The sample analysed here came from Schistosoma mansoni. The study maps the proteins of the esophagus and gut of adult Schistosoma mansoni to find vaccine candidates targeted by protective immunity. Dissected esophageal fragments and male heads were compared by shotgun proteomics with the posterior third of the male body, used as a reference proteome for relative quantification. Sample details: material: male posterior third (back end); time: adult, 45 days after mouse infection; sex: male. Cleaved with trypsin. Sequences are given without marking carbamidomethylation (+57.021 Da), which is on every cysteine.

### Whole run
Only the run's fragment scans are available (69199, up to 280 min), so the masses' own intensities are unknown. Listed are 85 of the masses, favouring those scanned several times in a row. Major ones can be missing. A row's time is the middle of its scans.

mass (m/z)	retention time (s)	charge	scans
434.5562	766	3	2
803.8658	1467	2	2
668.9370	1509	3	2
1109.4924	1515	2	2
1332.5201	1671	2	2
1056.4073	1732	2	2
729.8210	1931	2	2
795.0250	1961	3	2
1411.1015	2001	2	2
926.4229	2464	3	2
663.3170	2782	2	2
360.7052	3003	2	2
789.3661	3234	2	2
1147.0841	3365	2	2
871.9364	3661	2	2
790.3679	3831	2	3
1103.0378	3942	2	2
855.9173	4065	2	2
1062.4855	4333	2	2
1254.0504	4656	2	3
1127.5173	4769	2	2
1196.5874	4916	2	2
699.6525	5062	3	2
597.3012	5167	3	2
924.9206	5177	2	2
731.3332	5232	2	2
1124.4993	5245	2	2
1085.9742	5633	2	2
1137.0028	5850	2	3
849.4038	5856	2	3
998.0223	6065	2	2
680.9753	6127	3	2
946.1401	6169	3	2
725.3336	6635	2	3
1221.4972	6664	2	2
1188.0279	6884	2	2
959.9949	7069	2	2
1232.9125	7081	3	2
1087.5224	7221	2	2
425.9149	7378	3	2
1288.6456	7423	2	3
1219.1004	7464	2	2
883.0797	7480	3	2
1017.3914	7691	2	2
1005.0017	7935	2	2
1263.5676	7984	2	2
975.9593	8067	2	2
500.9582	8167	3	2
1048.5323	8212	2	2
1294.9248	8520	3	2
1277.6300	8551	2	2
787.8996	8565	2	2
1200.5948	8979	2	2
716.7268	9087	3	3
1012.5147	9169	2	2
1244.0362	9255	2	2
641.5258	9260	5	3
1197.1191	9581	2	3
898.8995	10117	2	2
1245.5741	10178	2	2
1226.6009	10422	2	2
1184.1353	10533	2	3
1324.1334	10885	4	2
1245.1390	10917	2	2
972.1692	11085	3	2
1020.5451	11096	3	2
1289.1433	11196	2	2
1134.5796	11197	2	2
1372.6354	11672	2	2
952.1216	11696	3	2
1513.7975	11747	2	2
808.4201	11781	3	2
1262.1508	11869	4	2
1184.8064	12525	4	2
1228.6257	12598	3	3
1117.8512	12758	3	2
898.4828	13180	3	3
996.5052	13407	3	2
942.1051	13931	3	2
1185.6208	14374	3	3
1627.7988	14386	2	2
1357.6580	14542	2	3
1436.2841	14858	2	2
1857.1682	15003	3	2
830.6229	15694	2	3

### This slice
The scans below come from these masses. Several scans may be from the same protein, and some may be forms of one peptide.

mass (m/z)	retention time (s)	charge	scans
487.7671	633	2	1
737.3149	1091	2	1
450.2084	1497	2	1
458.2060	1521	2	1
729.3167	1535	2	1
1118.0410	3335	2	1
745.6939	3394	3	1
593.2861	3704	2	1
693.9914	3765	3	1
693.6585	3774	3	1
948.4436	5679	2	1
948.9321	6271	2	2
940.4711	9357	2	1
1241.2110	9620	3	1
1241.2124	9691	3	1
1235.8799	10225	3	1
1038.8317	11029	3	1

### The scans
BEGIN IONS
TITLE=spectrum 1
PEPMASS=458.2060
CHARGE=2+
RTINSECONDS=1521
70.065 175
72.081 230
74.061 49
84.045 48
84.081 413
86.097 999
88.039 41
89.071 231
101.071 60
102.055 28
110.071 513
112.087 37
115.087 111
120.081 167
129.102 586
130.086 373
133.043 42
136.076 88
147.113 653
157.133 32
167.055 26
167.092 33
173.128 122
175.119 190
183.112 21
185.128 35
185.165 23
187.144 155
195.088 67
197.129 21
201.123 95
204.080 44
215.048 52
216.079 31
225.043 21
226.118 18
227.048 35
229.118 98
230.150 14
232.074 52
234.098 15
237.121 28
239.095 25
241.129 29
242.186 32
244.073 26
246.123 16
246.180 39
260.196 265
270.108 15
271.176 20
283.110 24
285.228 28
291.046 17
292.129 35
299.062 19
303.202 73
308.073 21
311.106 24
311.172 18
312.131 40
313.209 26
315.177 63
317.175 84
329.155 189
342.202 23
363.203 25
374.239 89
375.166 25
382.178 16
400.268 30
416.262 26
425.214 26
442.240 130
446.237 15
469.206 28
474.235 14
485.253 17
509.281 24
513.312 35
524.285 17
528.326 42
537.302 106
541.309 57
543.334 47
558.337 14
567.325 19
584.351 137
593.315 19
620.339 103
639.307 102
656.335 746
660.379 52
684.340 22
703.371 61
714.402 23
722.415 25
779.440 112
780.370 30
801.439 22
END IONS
Leading candidate: ACM[+15.9949]YAGVK
Match probability: 99%
Matched peaks: 147.113 [y1]; 129.102 [y1-H2O]; 84.081 [imm K-NH3]; 130.086 [y1-NH3]; 72.081 [imm V]; 537.302 [y5]; 620.339 [y6-CH4SO]; 374.239 [y4]; 136.076 [imm Y]; 303.202 [y3]; 232.074 [b2]; 204.080 [a2]; 133.043 [imm C(cam)]; 246.180 [y2]; 780.370 [y7-CH4SO]; 684.340 [y6]

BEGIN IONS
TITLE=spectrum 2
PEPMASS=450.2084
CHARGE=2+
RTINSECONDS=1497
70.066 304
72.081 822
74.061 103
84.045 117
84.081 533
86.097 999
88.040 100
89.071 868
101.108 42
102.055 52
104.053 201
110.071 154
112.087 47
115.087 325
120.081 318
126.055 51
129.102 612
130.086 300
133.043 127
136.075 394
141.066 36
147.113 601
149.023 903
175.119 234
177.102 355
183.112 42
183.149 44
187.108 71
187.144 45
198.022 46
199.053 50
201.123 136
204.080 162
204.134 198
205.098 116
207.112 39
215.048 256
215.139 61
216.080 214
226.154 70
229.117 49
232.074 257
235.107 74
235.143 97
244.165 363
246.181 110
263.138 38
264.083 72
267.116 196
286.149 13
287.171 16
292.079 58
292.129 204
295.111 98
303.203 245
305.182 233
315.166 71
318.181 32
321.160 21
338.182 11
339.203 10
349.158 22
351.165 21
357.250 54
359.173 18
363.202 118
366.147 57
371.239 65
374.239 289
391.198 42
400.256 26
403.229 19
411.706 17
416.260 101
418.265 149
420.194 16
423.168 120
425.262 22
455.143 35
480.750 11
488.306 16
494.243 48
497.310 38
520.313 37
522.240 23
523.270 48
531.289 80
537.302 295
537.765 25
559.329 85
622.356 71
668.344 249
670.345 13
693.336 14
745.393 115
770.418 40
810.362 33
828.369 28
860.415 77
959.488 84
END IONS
Compared with scan 1, this peptide measures about 16.00 Da lighter. Recurring here: scan 1's b2, y1, y2, y3, y4 and y5. Moved by the same mass: that scan's y6 to 668.344.
Leading candidate: ACMYAGVK
Match probability: 99%
Matched peaks: 72.081 [imm V]; 129.102 [y1-H2O]; 147.113 [y1]; 84.081 [imm K-NH3]; 136.075 [imm Y]; 130.086 [y1-NH3]; 537.302 [y5]; 374.239 [y4]; 232.074 [b2]; 668.344 [y6]; 303.203 [y3]; 292.129 [int. YAG]; 104.053 [imm M]; 204.080 [a2]; 133.043 [imm C(cam)]; 423.168 [int. MYAG]; 246.181 [y2]; 366.147 [int. MYA]; 101.108 [imm K]; 391.198 [int. YAGV]; 455.143 [int. CMY]; 828.369 [y7]

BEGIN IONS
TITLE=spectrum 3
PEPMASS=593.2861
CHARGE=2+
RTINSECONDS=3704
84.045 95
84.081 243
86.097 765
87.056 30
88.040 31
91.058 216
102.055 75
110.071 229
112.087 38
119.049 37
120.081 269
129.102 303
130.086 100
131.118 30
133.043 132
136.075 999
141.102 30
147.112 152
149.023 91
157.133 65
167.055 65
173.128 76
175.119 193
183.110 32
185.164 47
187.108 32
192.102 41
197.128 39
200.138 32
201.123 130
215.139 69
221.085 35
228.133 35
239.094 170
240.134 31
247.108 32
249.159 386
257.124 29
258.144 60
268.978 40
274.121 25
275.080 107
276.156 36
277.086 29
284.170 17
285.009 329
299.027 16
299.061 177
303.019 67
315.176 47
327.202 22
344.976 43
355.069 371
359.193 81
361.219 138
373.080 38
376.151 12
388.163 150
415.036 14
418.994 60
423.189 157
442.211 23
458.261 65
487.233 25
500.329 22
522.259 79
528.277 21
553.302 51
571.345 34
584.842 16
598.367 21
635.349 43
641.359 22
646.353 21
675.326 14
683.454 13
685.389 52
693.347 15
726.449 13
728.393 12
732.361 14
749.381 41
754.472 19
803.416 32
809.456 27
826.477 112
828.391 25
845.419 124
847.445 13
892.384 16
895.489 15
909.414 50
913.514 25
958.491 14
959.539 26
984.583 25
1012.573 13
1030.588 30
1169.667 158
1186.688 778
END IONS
Leading candidate: YLCNLVM[+15.9949]EK
Match probability: 99%
Matched peaks: 136.075 [imm Y]; 86.097 [imm L/I]; 249.159 [a2]; 129.102 [y1-H2O]; 84.081 [imm K-NH3]; 423.189 [y3]; 147.112 [y1]; 388.163 [int. LCN]; 133.043 [imm C(cam)]; 845.419 [y7-CH4SO]; 130.086 [y1-NH3]; 84.045 [imm E-H2O]; 359.193 [y3-CH4SO]; 522.259 [y4]; 102.055 [imm E]; 458.261 [y4-CH4SO]; 258.144 [y2-H2O]; 685.389 [y6-CH4SO]; 909.414 [y7]; 635.349 [y5]; 749.381 [y6]; 276.156 [y2]; 571.345 [y5-CH4SO]; 87.056 [imm N]; 487.233 [int. CNLV]; 327.202 [int. NLV]; 892.384 [y7-NH3]; 732.361 [y6-NH3]; 376.151 [int. VM[+15.9949]E]
Probably mixed in: RALSIGIDSVR, charge 2, m/z 593.85; its peaks: 175.119 [y1]; 361.219 [y3]; 598.367 [b6]; 646.353 [y6]; 826.477 [b8]; 1012.573 [b10]; 1030.588 [y10]

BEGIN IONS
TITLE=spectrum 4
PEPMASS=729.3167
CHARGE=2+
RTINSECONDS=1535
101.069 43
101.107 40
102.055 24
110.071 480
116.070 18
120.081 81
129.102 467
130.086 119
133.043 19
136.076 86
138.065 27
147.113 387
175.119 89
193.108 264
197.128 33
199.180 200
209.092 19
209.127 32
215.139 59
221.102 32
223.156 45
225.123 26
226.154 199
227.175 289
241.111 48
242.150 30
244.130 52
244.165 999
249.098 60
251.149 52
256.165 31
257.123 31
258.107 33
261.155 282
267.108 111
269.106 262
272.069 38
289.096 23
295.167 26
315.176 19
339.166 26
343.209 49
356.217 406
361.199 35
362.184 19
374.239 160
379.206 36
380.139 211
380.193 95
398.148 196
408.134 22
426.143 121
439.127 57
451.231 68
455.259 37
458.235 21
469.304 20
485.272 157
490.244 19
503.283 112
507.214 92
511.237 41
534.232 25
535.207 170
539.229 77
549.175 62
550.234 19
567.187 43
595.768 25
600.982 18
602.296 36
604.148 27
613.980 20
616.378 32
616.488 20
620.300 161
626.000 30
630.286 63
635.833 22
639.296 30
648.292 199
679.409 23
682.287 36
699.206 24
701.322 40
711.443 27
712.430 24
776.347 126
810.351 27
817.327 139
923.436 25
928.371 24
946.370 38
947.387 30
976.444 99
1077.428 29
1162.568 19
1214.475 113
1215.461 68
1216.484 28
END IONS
Leading candidate: HMEHIQCYDPK
Match probability: 99%
Matched peaks: 244.165 [y2]; 110.071 [imm H]; 129.102 [y1-H2O]; 147.113 [y1]; 269.106 [b2]; 380.139 [b3-H2O]; 648.292 [b5]; 226.154 [y2-H2O]; 398.148 [b3]; 535.207 [b4]; 620.300 [a5]; 776.347 [b6]; 130.086 [y1-NH3]; 1214.475 [b9]; 380.193 [int. EHI]; 507.214 [a4]; 136.076 [imm Y]; 630.286 [b5-H2O]; 439.127 [int. CYD]; 241.111 [a2]; 567.187 [int. QCYD]; 101.069 [imm Q]; 511.237 [int. MEHI]; 101.107 [imm K]; 682.287 [y5]; 379.206 [int. HIQ]; 810.351 [y6]; 923.436 [y7]; 102.055 [imm E]; 362.184 [int. EHI-H2O]; 133.043 [imm C(cam)]

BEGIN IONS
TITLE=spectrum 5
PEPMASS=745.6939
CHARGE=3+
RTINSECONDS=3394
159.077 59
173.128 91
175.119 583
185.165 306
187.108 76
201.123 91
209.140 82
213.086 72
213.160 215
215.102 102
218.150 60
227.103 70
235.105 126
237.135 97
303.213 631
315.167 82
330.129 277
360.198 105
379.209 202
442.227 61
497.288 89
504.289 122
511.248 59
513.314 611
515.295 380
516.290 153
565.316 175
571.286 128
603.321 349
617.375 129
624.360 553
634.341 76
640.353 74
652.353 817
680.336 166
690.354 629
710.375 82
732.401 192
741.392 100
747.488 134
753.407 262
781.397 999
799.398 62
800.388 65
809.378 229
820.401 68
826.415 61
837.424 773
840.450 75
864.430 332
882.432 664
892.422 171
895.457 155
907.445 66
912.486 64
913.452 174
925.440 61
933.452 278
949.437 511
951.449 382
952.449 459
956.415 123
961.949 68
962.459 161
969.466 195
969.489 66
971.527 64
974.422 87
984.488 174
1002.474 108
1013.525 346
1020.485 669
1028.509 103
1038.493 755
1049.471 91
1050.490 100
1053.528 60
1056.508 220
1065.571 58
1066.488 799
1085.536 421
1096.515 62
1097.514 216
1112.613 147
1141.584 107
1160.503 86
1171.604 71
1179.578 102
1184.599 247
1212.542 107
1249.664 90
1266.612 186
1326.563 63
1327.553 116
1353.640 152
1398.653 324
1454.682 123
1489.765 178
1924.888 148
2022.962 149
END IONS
Leading candidate: RLTGSHETSSINDFSSGVANR
Match probability: 99%
Matched peaks: 781.397 [b7]; 652.353 [b6]; 1066.488 [y10]; 837.424 [y8]; 1038.493 [b10-H2O]; 882.432 [b8]; 690.354 [y7]; 175.119 [y1]; 624.360 [a6]; 952.449 [y9]; 515.295 [b5]; 603.321 [y6]; 864.430 [b8-H2O]; 1398.653 [b13]; 1056.508 [b10]; 969.466 [b9]; 1266.612 [y12]; 516.290 [y5]; 1353.640 [y13]; 235.105 [int. FS]; 1454.682 [y14]; 360.198 [y3]; 1028.509 [a10]; 1179.578 [y11]; 201.123 [int. SI]; 1049.471 [y10-NH3]; 173.128 [int. SI-CO]; 497.288 [b5-H2O]; 315.167 [int. SIN]; 634.341 [b6-H2O]; 820.401 [y8-NH3]; 159.077 [int. TG]
Probably mixed in: VLVGQEETGHVTASGEGLTHGR, charge 3, m/z 745.38; its peaks: 213.160 [b2]; 640.353 [y6]; 826.415 [y8]; 913.452 [y9]; 984.488 [y10]; 1085.536 [y11]; 1184.599 [y12]

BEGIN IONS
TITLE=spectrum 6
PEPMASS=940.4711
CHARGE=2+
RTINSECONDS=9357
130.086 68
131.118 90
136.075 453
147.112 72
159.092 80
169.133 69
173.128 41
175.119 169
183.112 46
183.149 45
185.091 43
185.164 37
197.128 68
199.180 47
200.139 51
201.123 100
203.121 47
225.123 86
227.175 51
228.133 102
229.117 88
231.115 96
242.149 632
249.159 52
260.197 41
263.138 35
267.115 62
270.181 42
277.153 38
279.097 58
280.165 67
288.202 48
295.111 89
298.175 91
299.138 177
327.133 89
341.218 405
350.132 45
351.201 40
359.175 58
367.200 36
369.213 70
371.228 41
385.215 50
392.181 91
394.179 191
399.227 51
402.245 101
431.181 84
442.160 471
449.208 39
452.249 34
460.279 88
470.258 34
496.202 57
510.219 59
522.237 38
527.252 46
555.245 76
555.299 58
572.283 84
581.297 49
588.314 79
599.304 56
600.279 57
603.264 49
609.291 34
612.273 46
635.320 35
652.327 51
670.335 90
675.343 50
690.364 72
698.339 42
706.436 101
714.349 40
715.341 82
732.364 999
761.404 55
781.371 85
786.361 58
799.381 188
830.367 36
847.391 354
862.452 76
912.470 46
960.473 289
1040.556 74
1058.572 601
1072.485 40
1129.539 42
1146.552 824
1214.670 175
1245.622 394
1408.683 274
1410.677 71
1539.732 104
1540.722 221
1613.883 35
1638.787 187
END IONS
Leading candidate: IQVMYVWIDGSGENLR
Match probability: 99%
Matched peaks: 732.364 [y7]; 1146.552 [y10]; 242.149 [b2]; 136.075 [imm Y]; 341.218 [b3]; 1245.622 [y11]; 847.391 [y8]; 960.473 [y9]; 1408.683 [y12]; 394.179 [int. VMY]; 1638.787 [y14]; 175.119 [y1]; 1539.732 [y13]; 228.133 [int. QV]; 402.245 [y3]; 201.123 [int. ID-CO]; 231.115 [int. VM]; 295.111 [int. MY]; 229.117 [int. ID]; 225.123 [b2-NH3]; 715.341 [y7-NH3]; 159.092 [imm W]; 588.314 [y5]; 267.115 [int. MY-CO]; 359.175 [int. QVM]; 200.139 [int. QV-CO]; 675.343 [y6]; 385.215 [y3-NH3]; 288.202 [y2]; 203.121 [int. VM-CO]; 714.349 [y7-H2O]; 522.237 [int. QVMY]; 830.367 [y8-NH3]; 635.320 [b5]; 263.138 [int. YV]

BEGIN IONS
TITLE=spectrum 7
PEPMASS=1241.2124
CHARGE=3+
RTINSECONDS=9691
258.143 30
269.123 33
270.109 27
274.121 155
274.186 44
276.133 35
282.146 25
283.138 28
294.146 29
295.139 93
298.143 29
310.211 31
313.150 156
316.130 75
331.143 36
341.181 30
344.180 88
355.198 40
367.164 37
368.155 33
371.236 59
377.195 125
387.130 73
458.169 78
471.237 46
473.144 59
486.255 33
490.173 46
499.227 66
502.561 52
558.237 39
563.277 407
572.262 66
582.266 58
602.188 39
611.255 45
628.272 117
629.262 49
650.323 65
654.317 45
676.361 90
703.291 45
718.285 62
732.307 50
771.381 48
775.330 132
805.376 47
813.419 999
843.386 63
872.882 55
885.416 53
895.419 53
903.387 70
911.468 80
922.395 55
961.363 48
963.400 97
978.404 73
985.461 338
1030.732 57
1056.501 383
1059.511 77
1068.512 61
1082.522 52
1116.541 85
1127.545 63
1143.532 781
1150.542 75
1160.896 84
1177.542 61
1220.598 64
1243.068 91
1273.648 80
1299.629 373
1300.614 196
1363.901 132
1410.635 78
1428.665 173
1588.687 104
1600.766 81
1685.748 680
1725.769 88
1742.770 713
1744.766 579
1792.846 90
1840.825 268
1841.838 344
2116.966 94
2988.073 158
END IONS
Leading candidate: ICGSNAEVM[+15.9949]PSQWEFQVGPCEGVSAGDHLWMAR
Match probability: 99%
Matched peaks: 813.419 [y6]; 1143.532 [y10]; 1742.770 [y16]; 1685.748 [y15]; 563.277 [y4]; 1056.501 [y9]; 1299.629 [y12]; 1841.838 [y17]; 985.461 [y8]; 1428.665 [y13]; 313.150 [int. PSQ]; 274.121 [b2]; 377.195 [y3]; 628.272 [int. PSQWE]; 1588.687 [y14]; 2116.966 [y19]; 295.139 [int. PSQ-H2O]; 676.361 [y5]; 1725.769 [y16-NH3]; 1410.635 [y13-H2O]; 316.130 [int. WE]; 387.130 [int. PCE]; 978.404 [b9]; 499.227 [int. PSQW]; 572.262 [y10++]; 650.323 [y12++]; 843.386 [y15++]; 732.307 [b7]; 961.363 [b9-NH3]; 331.143 [b3]; 276.133 [int. FQ]; 258.143 [int. VSA]; 282.146 [y4++]

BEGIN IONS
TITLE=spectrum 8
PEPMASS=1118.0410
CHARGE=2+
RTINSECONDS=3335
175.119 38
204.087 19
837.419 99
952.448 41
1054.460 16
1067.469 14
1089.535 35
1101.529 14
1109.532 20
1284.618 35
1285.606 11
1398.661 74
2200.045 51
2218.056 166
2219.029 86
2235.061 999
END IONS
The same neutral mass as scan 5, in a different charge state. The peaks in common include scan 5's b13, y1, y8 and y9.
Leading candidate: RLTGSHETSSINDFSSGVANR
Match probability: 60%
Matched peaks: 2235.061 [p]; 837.419 [y8]; 1398.661 [b13]; 952.448 [y9]; 175.119 [y1]; 1109.532 [p-NH3++]

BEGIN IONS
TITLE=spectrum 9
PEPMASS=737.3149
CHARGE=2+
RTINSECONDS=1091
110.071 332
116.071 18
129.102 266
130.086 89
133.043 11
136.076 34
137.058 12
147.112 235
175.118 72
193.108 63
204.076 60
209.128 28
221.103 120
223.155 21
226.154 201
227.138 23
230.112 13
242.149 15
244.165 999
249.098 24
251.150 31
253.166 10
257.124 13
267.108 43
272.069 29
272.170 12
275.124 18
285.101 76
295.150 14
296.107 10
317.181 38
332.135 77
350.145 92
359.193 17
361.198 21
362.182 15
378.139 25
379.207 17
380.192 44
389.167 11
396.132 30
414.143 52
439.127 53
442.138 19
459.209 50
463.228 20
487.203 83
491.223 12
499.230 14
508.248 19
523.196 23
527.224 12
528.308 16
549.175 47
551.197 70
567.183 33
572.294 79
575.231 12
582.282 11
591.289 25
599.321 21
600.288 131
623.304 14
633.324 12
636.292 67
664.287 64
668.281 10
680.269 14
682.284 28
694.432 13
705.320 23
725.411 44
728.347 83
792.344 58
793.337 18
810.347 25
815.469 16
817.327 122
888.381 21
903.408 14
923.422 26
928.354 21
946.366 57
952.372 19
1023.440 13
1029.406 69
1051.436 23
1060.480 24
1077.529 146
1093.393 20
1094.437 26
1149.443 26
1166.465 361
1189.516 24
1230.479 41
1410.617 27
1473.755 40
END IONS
Compared with scan 4, this peptide measures about 16.00 Da heavier. Recurring here: scan 4's y1, y2, y5, y6 and y7. Shifted by that mass: scan 4's b2 to 285.101, b3 to 414.143, b4 to 551.197, b5 to 664.287, b6 to 792.344.
Leading candidate: HM[+15.9949]EHIQCYDPK
Match probability: 99%
Matched peaks: 244.165 [y2]; 1166.465 [b9-CH4SO]; 110.071 [imm H]; 129.102 [y1-H2O]; 147.112 [y1]; 226.154 [y2-H2O]; 600.288 [b5-CH4SO]; 221.103 [b2-CH4SO]; 350.145 [b3-CH4SO]; 130.086 [y1-NH3]; 487.203 [b4-CH4SO]; 728.347 [b6-CH4SO]; 285.101 [b2]; 551.197 [b4]; 636.292 [a5]; 664.287 [b5]; 792.344 [b6]; 439.127 [int. CYD]; 414.143 [b3]; 380.192 [int. EHI]; 1230.479 [b9]; 136.076 [imm Y]; 567.183 [int. QCYD]; 396.132 [b3-H2O]; 682.284 [y5]; 923.422 [y7]; 810.347 [y6]; 1189.516 [y9]; 1060.480 [y8]; 1051.436 [b8-CH4SO]; 227.138 [y2-NH3]; 888.381 [b7-CH4SO]; 952.372 [b7]; 508.248 [int. EHIQ]; 359.193 [y3]; 379.207 [int. HIQ]; 362.182 [int. EHI-H2O]; 527.224 [int. M[+15.9949]EHI]; 133.043 [imm C(cam)]

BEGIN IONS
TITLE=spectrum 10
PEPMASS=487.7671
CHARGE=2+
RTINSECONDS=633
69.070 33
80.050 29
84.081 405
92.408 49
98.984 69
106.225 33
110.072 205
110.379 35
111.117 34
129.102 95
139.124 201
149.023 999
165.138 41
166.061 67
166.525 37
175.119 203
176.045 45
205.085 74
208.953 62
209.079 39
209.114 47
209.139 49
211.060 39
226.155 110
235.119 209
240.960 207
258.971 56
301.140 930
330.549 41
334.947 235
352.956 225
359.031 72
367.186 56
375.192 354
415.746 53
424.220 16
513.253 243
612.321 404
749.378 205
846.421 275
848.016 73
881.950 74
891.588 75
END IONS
Leading candidate: KPHVSNHR
Match probability: 99%
Matched peaks: 84.081 [imm K-NH3]; 612.321 [y5]; 375.192 [y6++]; 846.421 [y7]; 513.253 [y4]; 749.378 [y6]; 110.072 [imm H]; 175.119 [y1]; 226.155 [b2]

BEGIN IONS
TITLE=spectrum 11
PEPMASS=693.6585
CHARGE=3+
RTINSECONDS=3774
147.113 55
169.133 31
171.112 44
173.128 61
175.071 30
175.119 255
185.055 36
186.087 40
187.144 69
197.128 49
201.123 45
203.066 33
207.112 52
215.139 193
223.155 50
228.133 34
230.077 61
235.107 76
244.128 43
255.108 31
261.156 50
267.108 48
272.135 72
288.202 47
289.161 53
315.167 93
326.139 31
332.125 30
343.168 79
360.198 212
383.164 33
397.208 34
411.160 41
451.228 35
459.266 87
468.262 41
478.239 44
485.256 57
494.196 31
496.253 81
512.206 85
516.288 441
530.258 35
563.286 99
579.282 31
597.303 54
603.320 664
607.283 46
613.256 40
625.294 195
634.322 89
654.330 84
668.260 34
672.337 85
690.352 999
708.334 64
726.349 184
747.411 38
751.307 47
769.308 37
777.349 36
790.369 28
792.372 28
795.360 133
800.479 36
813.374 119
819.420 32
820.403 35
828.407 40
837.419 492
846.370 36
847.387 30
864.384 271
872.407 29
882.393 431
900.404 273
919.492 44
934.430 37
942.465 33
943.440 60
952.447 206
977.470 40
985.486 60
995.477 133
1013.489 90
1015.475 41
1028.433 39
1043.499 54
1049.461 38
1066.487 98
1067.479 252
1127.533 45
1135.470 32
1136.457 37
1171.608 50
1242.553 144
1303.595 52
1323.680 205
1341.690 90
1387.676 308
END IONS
Relative to scan 5, the neutral mass is about 156.11 Da lighter. The peaks in common include scan 5's y1, y3, y5, y6, y7, y8, y9 and y10. Moved by the same mass: that scan's b6 to 496.253 (b5 here), b7 to 625.294 (b6 here), b9 to 813.374 (b8 here), b10 to 900.404 (b9 here), b13 to 1242.553 (b12 here).
Leading candidate: LTGSHETSSINDFSSGVANR
Match probability: 90%
Matched peaks: 690.352 [y7]; 603.320 [y6]; 837.419 [y8]; 516.288 [y5]; 882.393 [b9-H2O]; 900.404 [b9]; 175.119 [y1]; 360.198 [y3]; 952.447 [y9]; 625.294 [b6]; 215.139 [b2]; 1242.553 [b12]; 795.360 [b8-H2O]; 995.477 [b10-H2O]; 813.374 [b8]; 1066.487 [y10]; 315.167 [int. SIN]; 1013.489 [b10]; 459.266 [y4]; 672.337 [y7-H2O]; 496.253 [b5]; 343.168 [y3-NH3]; 235.107 [int. FS]; 272.135 [y2-NH3]; 187.144 [a2]; 708.334 [b7-H2O]; 230.077 [int. ND]; 173.128 [int. SI-CO]; 597.303 [a6]; 289.161 [y2]; 207.112 [int. FS-CO]; 197.128 [b2-H2O]; 267.108 [int. HE]; 607.283 [b6-H2O]; 201.123 [int. SI]; 1127.533 [b11]; 478.239 [b5-H2O]; 171.112 [int. VA]; 244.128 [int. SGV]; 411.160 [int. GSHE]; 186.087 [int. AN]; 1049.461 [y10-NH3]; 934.430 [y9-H2O]; 228.133 [int. IN]; 383.164 [int. TGSH]; 175.071 [int. SS]; 872.407 [a9]; 792.372 [y15++]

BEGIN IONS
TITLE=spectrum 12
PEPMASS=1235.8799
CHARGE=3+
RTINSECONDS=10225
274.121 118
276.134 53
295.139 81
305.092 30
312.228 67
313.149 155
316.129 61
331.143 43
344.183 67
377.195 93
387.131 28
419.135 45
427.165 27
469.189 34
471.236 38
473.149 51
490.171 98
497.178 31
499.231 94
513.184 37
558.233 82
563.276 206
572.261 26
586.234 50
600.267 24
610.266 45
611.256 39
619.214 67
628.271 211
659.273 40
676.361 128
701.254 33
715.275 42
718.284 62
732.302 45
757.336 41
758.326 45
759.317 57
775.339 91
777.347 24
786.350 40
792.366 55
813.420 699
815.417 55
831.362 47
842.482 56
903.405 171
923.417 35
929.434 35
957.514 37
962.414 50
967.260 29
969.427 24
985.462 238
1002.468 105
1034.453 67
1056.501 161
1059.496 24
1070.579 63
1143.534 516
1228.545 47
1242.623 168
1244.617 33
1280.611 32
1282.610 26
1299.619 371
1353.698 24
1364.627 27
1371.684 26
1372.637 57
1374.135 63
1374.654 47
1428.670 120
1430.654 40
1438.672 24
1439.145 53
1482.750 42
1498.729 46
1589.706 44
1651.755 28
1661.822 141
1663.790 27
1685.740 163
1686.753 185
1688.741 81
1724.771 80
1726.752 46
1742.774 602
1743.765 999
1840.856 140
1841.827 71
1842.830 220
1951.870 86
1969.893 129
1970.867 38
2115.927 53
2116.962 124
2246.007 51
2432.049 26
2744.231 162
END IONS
Compared with scan 7, the neutral mass is about 16.00 Da lighter. Recurring here: scan 7's y10, y10++, y12, y13, y15, y16, y17 and y19. Moved by the same mass: scan 7's b9 to 962.414.
Leading candidate: ICGSNAEVMPSQWEFQVGPCEGVSAGDHLWMAR
Match probability: 99%
Matched peaks: 1743.765 [y16 M+1]; 813.420 [y6]; 1742.774 [y16]; 1143.534 [y10]; 1299.619 [y12]; 985.462 [y8]; 628.271 [int. PSQWE]; 563.276 [y4]; 1686.753 [y15 M+1]; 1242.623 [y11]; 1685.740 [y15]; 2744.231 [y24]; 1056.501 [y9]; 313.149 [int. PSQ]; 1969.893 [y18]; 676.361 [y5]; 2116.962 [y19]; 1428.670 [y13]; 274.121 [b2]; 499.231 [int. PSQW]; 377.195 [y3]; 775.339 [int. PSQWEF]; 1951.870 [y18-H2O]; 295.139 [int. PSQ-H2O]; 1724.771 [y16-H2O]; 1841.827 [y17]; 316.129 [int. WE]; 1372.637 [y24++]; 276.134 [int. FQ]; 2246.007 [y20]; 962.414 [b9]; 586.234 [b6-NH3]; 831.362 [b8]; 732.302 [b7]; 419.135 [int. CGSN]; 331.143 [b3]; 715.275 [b7-NH3]; 786.350 [y14-NH3++]; 305.092 [int. CGS]; 387.131 [int. PCE]; 1282.610 [y12-NH3]; 2432.049 [y21]; 572.261 [y10++]

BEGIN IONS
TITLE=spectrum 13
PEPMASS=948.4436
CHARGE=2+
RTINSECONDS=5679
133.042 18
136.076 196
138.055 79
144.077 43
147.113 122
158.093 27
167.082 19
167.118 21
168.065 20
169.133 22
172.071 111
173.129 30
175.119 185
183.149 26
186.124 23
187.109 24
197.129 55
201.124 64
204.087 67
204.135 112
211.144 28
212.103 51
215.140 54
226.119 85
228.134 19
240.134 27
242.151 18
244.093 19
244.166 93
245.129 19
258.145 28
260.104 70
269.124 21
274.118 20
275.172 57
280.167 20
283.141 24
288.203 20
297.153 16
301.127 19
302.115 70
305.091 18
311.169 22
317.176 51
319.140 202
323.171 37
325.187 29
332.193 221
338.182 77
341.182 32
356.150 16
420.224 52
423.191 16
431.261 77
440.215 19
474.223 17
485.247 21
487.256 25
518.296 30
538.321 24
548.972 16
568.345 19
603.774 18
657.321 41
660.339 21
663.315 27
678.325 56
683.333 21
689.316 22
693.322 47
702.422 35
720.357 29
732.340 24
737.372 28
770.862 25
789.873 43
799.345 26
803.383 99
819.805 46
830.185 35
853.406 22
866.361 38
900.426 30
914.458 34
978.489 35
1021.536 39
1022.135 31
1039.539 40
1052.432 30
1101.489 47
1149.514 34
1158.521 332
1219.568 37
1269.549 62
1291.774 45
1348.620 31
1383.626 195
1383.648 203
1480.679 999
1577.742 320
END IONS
Leading candidate: NGFPPPQGPYYCSVGAGK
Match probability: 99%
Matched peaks: 1480.679 [y14]; 1158.521 [y11]; 1577.742 [y15]; 332.193 [y4]; 319.140 [b3]; 136.076 [imm Y]; 1383.626 [y13]; 147.113 [y1]; 204.135 [y2]; 172.071 [b2]; 226.119 [int. PQ]; 431.261 [y5]; 302.115 [b3-NH3]; 1269.549 [y12-NH3]; 275.172 [y3]; 678.325 [y7]; 420.224 [int. PPPQ]; 1101.489 [y10]; 144.077 [a2]; 323.171 [int. PPQ]; 518.296 [y6]; 720.357 [b7-H2O]; 258.145 [y3-NH3]; 283.141 [int. PQG]; 187.109 [y2-NH3]; 732.340 [y14-NH3++]; 186.124 [y2-H2O]; 228.134 [int. VGA]; 301.127 [b3-H2O]; 245.129 [int. FP]; 133.042 [imm C(cam)]

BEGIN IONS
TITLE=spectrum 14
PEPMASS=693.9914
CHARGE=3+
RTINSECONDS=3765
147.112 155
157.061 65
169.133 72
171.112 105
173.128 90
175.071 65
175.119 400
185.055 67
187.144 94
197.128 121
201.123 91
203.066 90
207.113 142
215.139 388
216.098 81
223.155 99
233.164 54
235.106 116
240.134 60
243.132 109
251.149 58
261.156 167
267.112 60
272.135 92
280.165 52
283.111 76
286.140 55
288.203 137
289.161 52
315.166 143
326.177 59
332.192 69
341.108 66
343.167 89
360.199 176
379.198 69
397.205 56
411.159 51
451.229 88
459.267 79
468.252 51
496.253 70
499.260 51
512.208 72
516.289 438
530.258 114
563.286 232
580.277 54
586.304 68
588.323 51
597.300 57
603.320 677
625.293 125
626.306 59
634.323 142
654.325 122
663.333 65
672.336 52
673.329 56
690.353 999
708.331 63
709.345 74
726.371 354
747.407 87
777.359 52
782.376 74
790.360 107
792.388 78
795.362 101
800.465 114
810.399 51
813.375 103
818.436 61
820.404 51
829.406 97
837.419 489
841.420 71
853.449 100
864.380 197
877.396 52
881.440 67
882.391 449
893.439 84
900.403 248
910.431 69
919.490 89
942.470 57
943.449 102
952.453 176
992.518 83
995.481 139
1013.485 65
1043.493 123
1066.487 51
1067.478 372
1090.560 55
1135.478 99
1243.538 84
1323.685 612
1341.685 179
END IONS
Against scan 11, this peptide measures about 1.00 Da heavier. Shared peaks include that scan's y2, y3, y4, y5, y6, y7, y8 and y9. Moved by the same mass: that scan's b12 to 1243.538, y10 to 1067.478.
Leading candidate: LTGSHETSSIN[+0.9840]DFSSGVANR
Match probability: 95%
Matched peaks: 690.353 [y7]; 603.320 [y6]; 837.419 [y8]; 882.391 [b9-H2O]; 516.289 [y5]; 175.119 [y1]; 215.139 [b2]; 1067.478 [y10]; 900.403 [b9]; 952.453 [y9]; 360.199 [y3]; 315.166 [int. SGVA]; 207.113 [int. FS-CO]; 995.481 [b10-H2O]; 625.293 [b6]; 197.128 [b2-H2O]; 235.106 [int. FS]; 171.112 [int. VA]; 813.375 [b8]; 795.362 [b8-H2O]; 187.144 [a2]; 272.135 [y2-NH3]; 201.123 [int. SI]; 173.128 [int. SI-CO]; 1243.538 [b12]; 459.267 [y4]; 496.253 [b5]; 157.061 [int. SS-H2O]; 1013.485 [b10]; 175.071 [int. SS]; 708.331 [b7-H2O]; 597.300 [a6]; 673.329 [y7-NH3]; 672.336 [y7-H2O]; 289.161 [y2]; 411.159 [int. GSHE]; 499.260 [y5-NH3]

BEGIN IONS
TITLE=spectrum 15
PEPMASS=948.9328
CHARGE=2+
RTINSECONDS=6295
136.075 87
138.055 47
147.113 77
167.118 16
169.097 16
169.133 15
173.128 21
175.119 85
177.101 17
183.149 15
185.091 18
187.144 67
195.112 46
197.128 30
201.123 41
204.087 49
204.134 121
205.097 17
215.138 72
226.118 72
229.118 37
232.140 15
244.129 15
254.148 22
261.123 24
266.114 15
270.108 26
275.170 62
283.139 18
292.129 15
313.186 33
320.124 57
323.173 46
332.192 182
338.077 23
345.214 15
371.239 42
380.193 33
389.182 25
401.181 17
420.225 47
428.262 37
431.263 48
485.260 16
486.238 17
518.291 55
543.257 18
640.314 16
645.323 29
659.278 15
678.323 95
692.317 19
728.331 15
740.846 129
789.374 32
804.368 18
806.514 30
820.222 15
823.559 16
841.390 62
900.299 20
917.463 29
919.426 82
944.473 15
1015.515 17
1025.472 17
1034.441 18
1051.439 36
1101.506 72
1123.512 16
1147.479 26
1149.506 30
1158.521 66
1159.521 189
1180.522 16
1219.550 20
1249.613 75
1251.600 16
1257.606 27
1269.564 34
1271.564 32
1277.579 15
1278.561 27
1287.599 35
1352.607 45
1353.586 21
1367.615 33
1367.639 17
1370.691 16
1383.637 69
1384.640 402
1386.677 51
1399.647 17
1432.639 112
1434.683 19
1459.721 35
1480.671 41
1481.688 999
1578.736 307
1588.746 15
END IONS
Against scan 13, this peptide measures about 0.98 Da heavier. Shared peaks include scan 13's y4, y5, y6, y7, y10, y11, y13 and y14. Moved by the same mass: scan 13's b3 to 320.124.
Leading candidate: N[+0.9840]GFPPPQGPYYCSVGAGK
Match probability: 99%
Matched peaks: 332.192 [y4]; 740.846 [y14++]; 204.134 [y2]; 678.323 [y7]; 136.075 [imm Y]; 147.113 [y1]; 1101.506 [y10]; 226.118 [int. SVG-H2O]; 1383.637 [y13]; 1158.521 [y11]; 275.170 [y3]; 841.390 [y8]; 320.124 [b3]; 518.291 [y6]; 431.263 [y5]; 420.225 [int. PPPQ]; 323.173 [int. PPQ]; 1480.671 [y14]; 1269.564 [y12-NH3]; 380.193 [int. PPQG]; 789.374 [y15++]; 1219.550 [b11]; 692.317 [y13++]; 283.139 [int. PQG]; 543.257 [int. PQGPY]; 244.129 [int. SVG]; 292.129 [a3]

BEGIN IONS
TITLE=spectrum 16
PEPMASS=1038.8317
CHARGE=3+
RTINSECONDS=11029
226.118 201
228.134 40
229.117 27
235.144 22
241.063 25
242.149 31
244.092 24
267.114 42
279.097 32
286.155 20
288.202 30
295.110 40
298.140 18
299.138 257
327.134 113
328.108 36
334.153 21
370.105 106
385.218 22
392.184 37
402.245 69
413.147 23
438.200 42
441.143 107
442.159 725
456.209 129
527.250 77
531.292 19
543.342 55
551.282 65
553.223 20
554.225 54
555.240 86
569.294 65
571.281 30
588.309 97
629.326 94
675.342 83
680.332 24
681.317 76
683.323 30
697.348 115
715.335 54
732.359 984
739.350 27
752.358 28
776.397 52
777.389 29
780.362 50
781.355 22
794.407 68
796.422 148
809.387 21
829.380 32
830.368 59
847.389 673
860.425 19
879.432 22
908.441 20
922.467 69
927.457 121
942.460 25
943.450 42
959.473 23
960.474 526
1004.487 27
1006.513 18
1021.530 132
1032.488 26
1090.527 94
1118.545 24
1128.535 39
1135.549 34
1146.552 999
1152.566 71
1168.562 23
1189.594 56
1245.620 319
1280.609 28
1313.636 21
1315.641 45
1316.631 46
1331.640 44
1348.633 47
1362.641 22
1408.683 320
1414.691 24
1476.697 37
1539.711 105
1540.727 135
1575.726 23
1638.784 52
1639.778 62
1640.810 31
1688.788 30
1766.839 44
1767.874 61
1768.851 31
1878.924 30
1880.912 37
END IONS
Relative to scan 6, this peptide measures about 1234.55 Da heavier. Recurring here: that scan's y7, y8, y9, y10, y11, y12, y13 and y14. Shifted by that mass: scan 6's b2 to 1476.697 (b12 here).
Leading candidate: YYDLPQPDDKIQVMYVWIDGSGENLR
Match probability: 99%
Matched peaks: 1146.552 [y10]; 732.359 [y7]; 442.159 [b3]; 847.389 [y8]; 960.474 [y9]; 1408.683 [y12]; 1245.620 [y11]; 299.138 [a2]; 226.118 [int. PQ]; 1540.727 [y13 M+1]; 456.209 [int. PDDK]; 697.348 [int. PDDKIQ]; 327.134 [b2]; 1539.711 [y13]; 588.309 [y5]; 555.240 [b4]; 675.342 [y6]; 527.250 [a4]; 681.317 [int. PQPDDK]; 402.245 [y3]; 569.294 [int. PDDKI]; 1639.778 [y14 M+1]; 830.368 [y8-NH3]; 715.335 [y7-NH3]; 1638.784 [y14]; 780.362 [b6]; 1348.633 [b11]; 1766.839 [y15]; 267.114 [int. MY-CO]; 438.200 [int. PQPD]; 943.450 [y9-NH3]; 295.110 [int. MY]; 228.134 [int. QV]; 1128.535 [y10-H2O]; 1476.697 [b12]; 829.380 [y8-H2O]; 279.097 [int. YD]; 242.149 [int. IQ]; 1688.788 [b14-H2O]; 571.281 [y5-NH3]; 288.202 [y2]; 752.358 [a6]; 1280.609 [y22++]; 229.117 [int. DL]; 942.460 [y9-H2O]; 244.092 [int. EN]; 385.218 [y3-NH3]; 286.155 [int. VW]; 553.223 [int. PQPDD]; 531.292 [y4]

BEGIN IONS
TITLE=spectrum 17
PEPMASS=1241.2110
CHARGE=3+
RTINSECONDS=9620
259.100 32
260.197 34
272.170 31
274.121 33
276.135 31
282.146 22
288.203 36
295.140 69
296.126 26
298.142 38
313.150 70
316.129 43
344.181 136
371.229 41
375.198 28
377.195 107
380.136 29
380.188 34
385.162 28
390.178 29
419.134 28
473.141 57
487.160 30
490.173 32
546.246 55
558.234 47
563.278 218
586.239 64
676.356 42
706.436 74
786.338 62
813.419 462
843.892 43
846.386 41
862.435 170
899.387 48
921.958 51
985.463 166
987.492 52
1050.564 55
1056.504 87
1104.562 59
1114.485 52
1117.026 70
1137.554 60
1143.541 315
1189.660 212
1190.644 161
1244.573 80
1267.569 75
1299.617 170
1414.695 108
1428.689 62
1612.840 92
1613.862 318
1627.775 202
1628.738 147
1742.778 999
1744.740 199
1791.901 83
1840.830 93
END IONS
Same precursor as scan 7. Recurring here: scan 7's y5, y6, y8, y9, y10, y12, y13 and y16.
Leading candidate: ICGSNAEVM[+15.9949]PSQWEFQVGPCEGVSAGDHLWMAR
Match probability: 90%
Matched peaks: 1742.778 [y16]; 813.419 [y6]; 1143.541 [y10]; 563.278 [y4]; 1299.617 [y12]; 985.463 [y8]; 377.195 [y3]; 1056.504 [y9]; 313.150 [int. PSQ]; 295.140 [int. PSQ-H2O]; 586.239 [b6-NH3]; 786.338 [y14-NH3++]; 1428.689 [y13]; 546.246 [y4-NH3]; 1114.485 [y20-H2O++]; 316.129 [int. WE]; 676.356 [y5]; 274.121 [b2]; 276.135 [int. FQ]; 419.134 [int. CGSN]; 282.146 [y4++]

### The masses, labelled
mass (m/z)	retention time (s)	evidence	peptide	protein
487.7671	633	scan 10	KPHVSNHR	Glutamine synthetase (G4V9E4)
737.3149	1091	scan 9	HM[+15.9949]EHIQCYDPK	Glutamine synthetase (G4V9E4)
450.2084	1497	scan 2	ACMYAGVK	Glutamine synthetase (G4V9E4)
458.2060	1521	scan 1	ACM[+15.9949]YAGVK	Glutamine synthetase (G4V9E4)
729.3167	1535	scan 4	HMEHIQCYDPK	Glutamine synthetase (G4V9E4)
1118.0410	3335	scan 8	RLTGSHETSSINDFSSGVANR (uncertain)	Glutamine synthetase (G4V9E4), if the peptide is right
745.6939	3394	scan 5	RLTGSHETSSINDFSSGVANR	Glutamine synthetase (G4V9E4)
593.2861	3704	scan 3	YLCNLVM[+15.9949]EK	Glutamine synthetase (G4V9E4)
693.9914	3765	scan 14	LTGSHETSSIN[+0.9840]DFSSGVANR	Glutamine synthetase (G4V9E4)
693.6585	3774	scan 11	LTGSHETSSINDFSSGVANR	Glutamine synthetase (G4V9E4)
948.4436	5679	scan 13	NGFPPPQGPYYCSVGAGK	Glutamine synthetase (G4V9E4)
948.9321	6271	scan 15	N[+0.9840]GFPPPQGPYYCSVGAGK	Glutamine synthetase (G4V9E4)
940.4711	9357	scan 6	IQVMYVWIDGSGENLR	Glutamine synthetase (G4V9E4)
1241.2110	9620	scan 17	ICGSNAEVM[+15.9949]PSQWEFQVGPCEGVSAGDHLWMAR	Glutamine synthetase (G4V9E4)
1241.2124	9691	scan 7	ICGSNAEVM[+15.9949]PSQWEFQVGPCEGVSAGDHLWMAR	Glutamine synthetase (G4V9E4)
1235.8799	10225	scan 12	ICGSNAEVMPSQWEFQVGPCEGVSAGDHLWMAR	Glutamine synthetase (G4V9E4)
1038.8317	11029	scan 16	YYDLPQPDDKIQVMYVWIDGSGENLR	Glutamine synthetase (G4V9E4)

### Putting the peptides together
- Scans 1, 2, 3, 4, 5, 6, 7, 9, 10, 11, 12, 13, 14, 15, 16 and 17: 10 peptides of Glutamine synthetase (G4V9E4). These scans cover residues 18-43, 109-125, 154-171, 184-224, 284-294 and 302-322 of its 364 residues. Scan 8 may belong here too.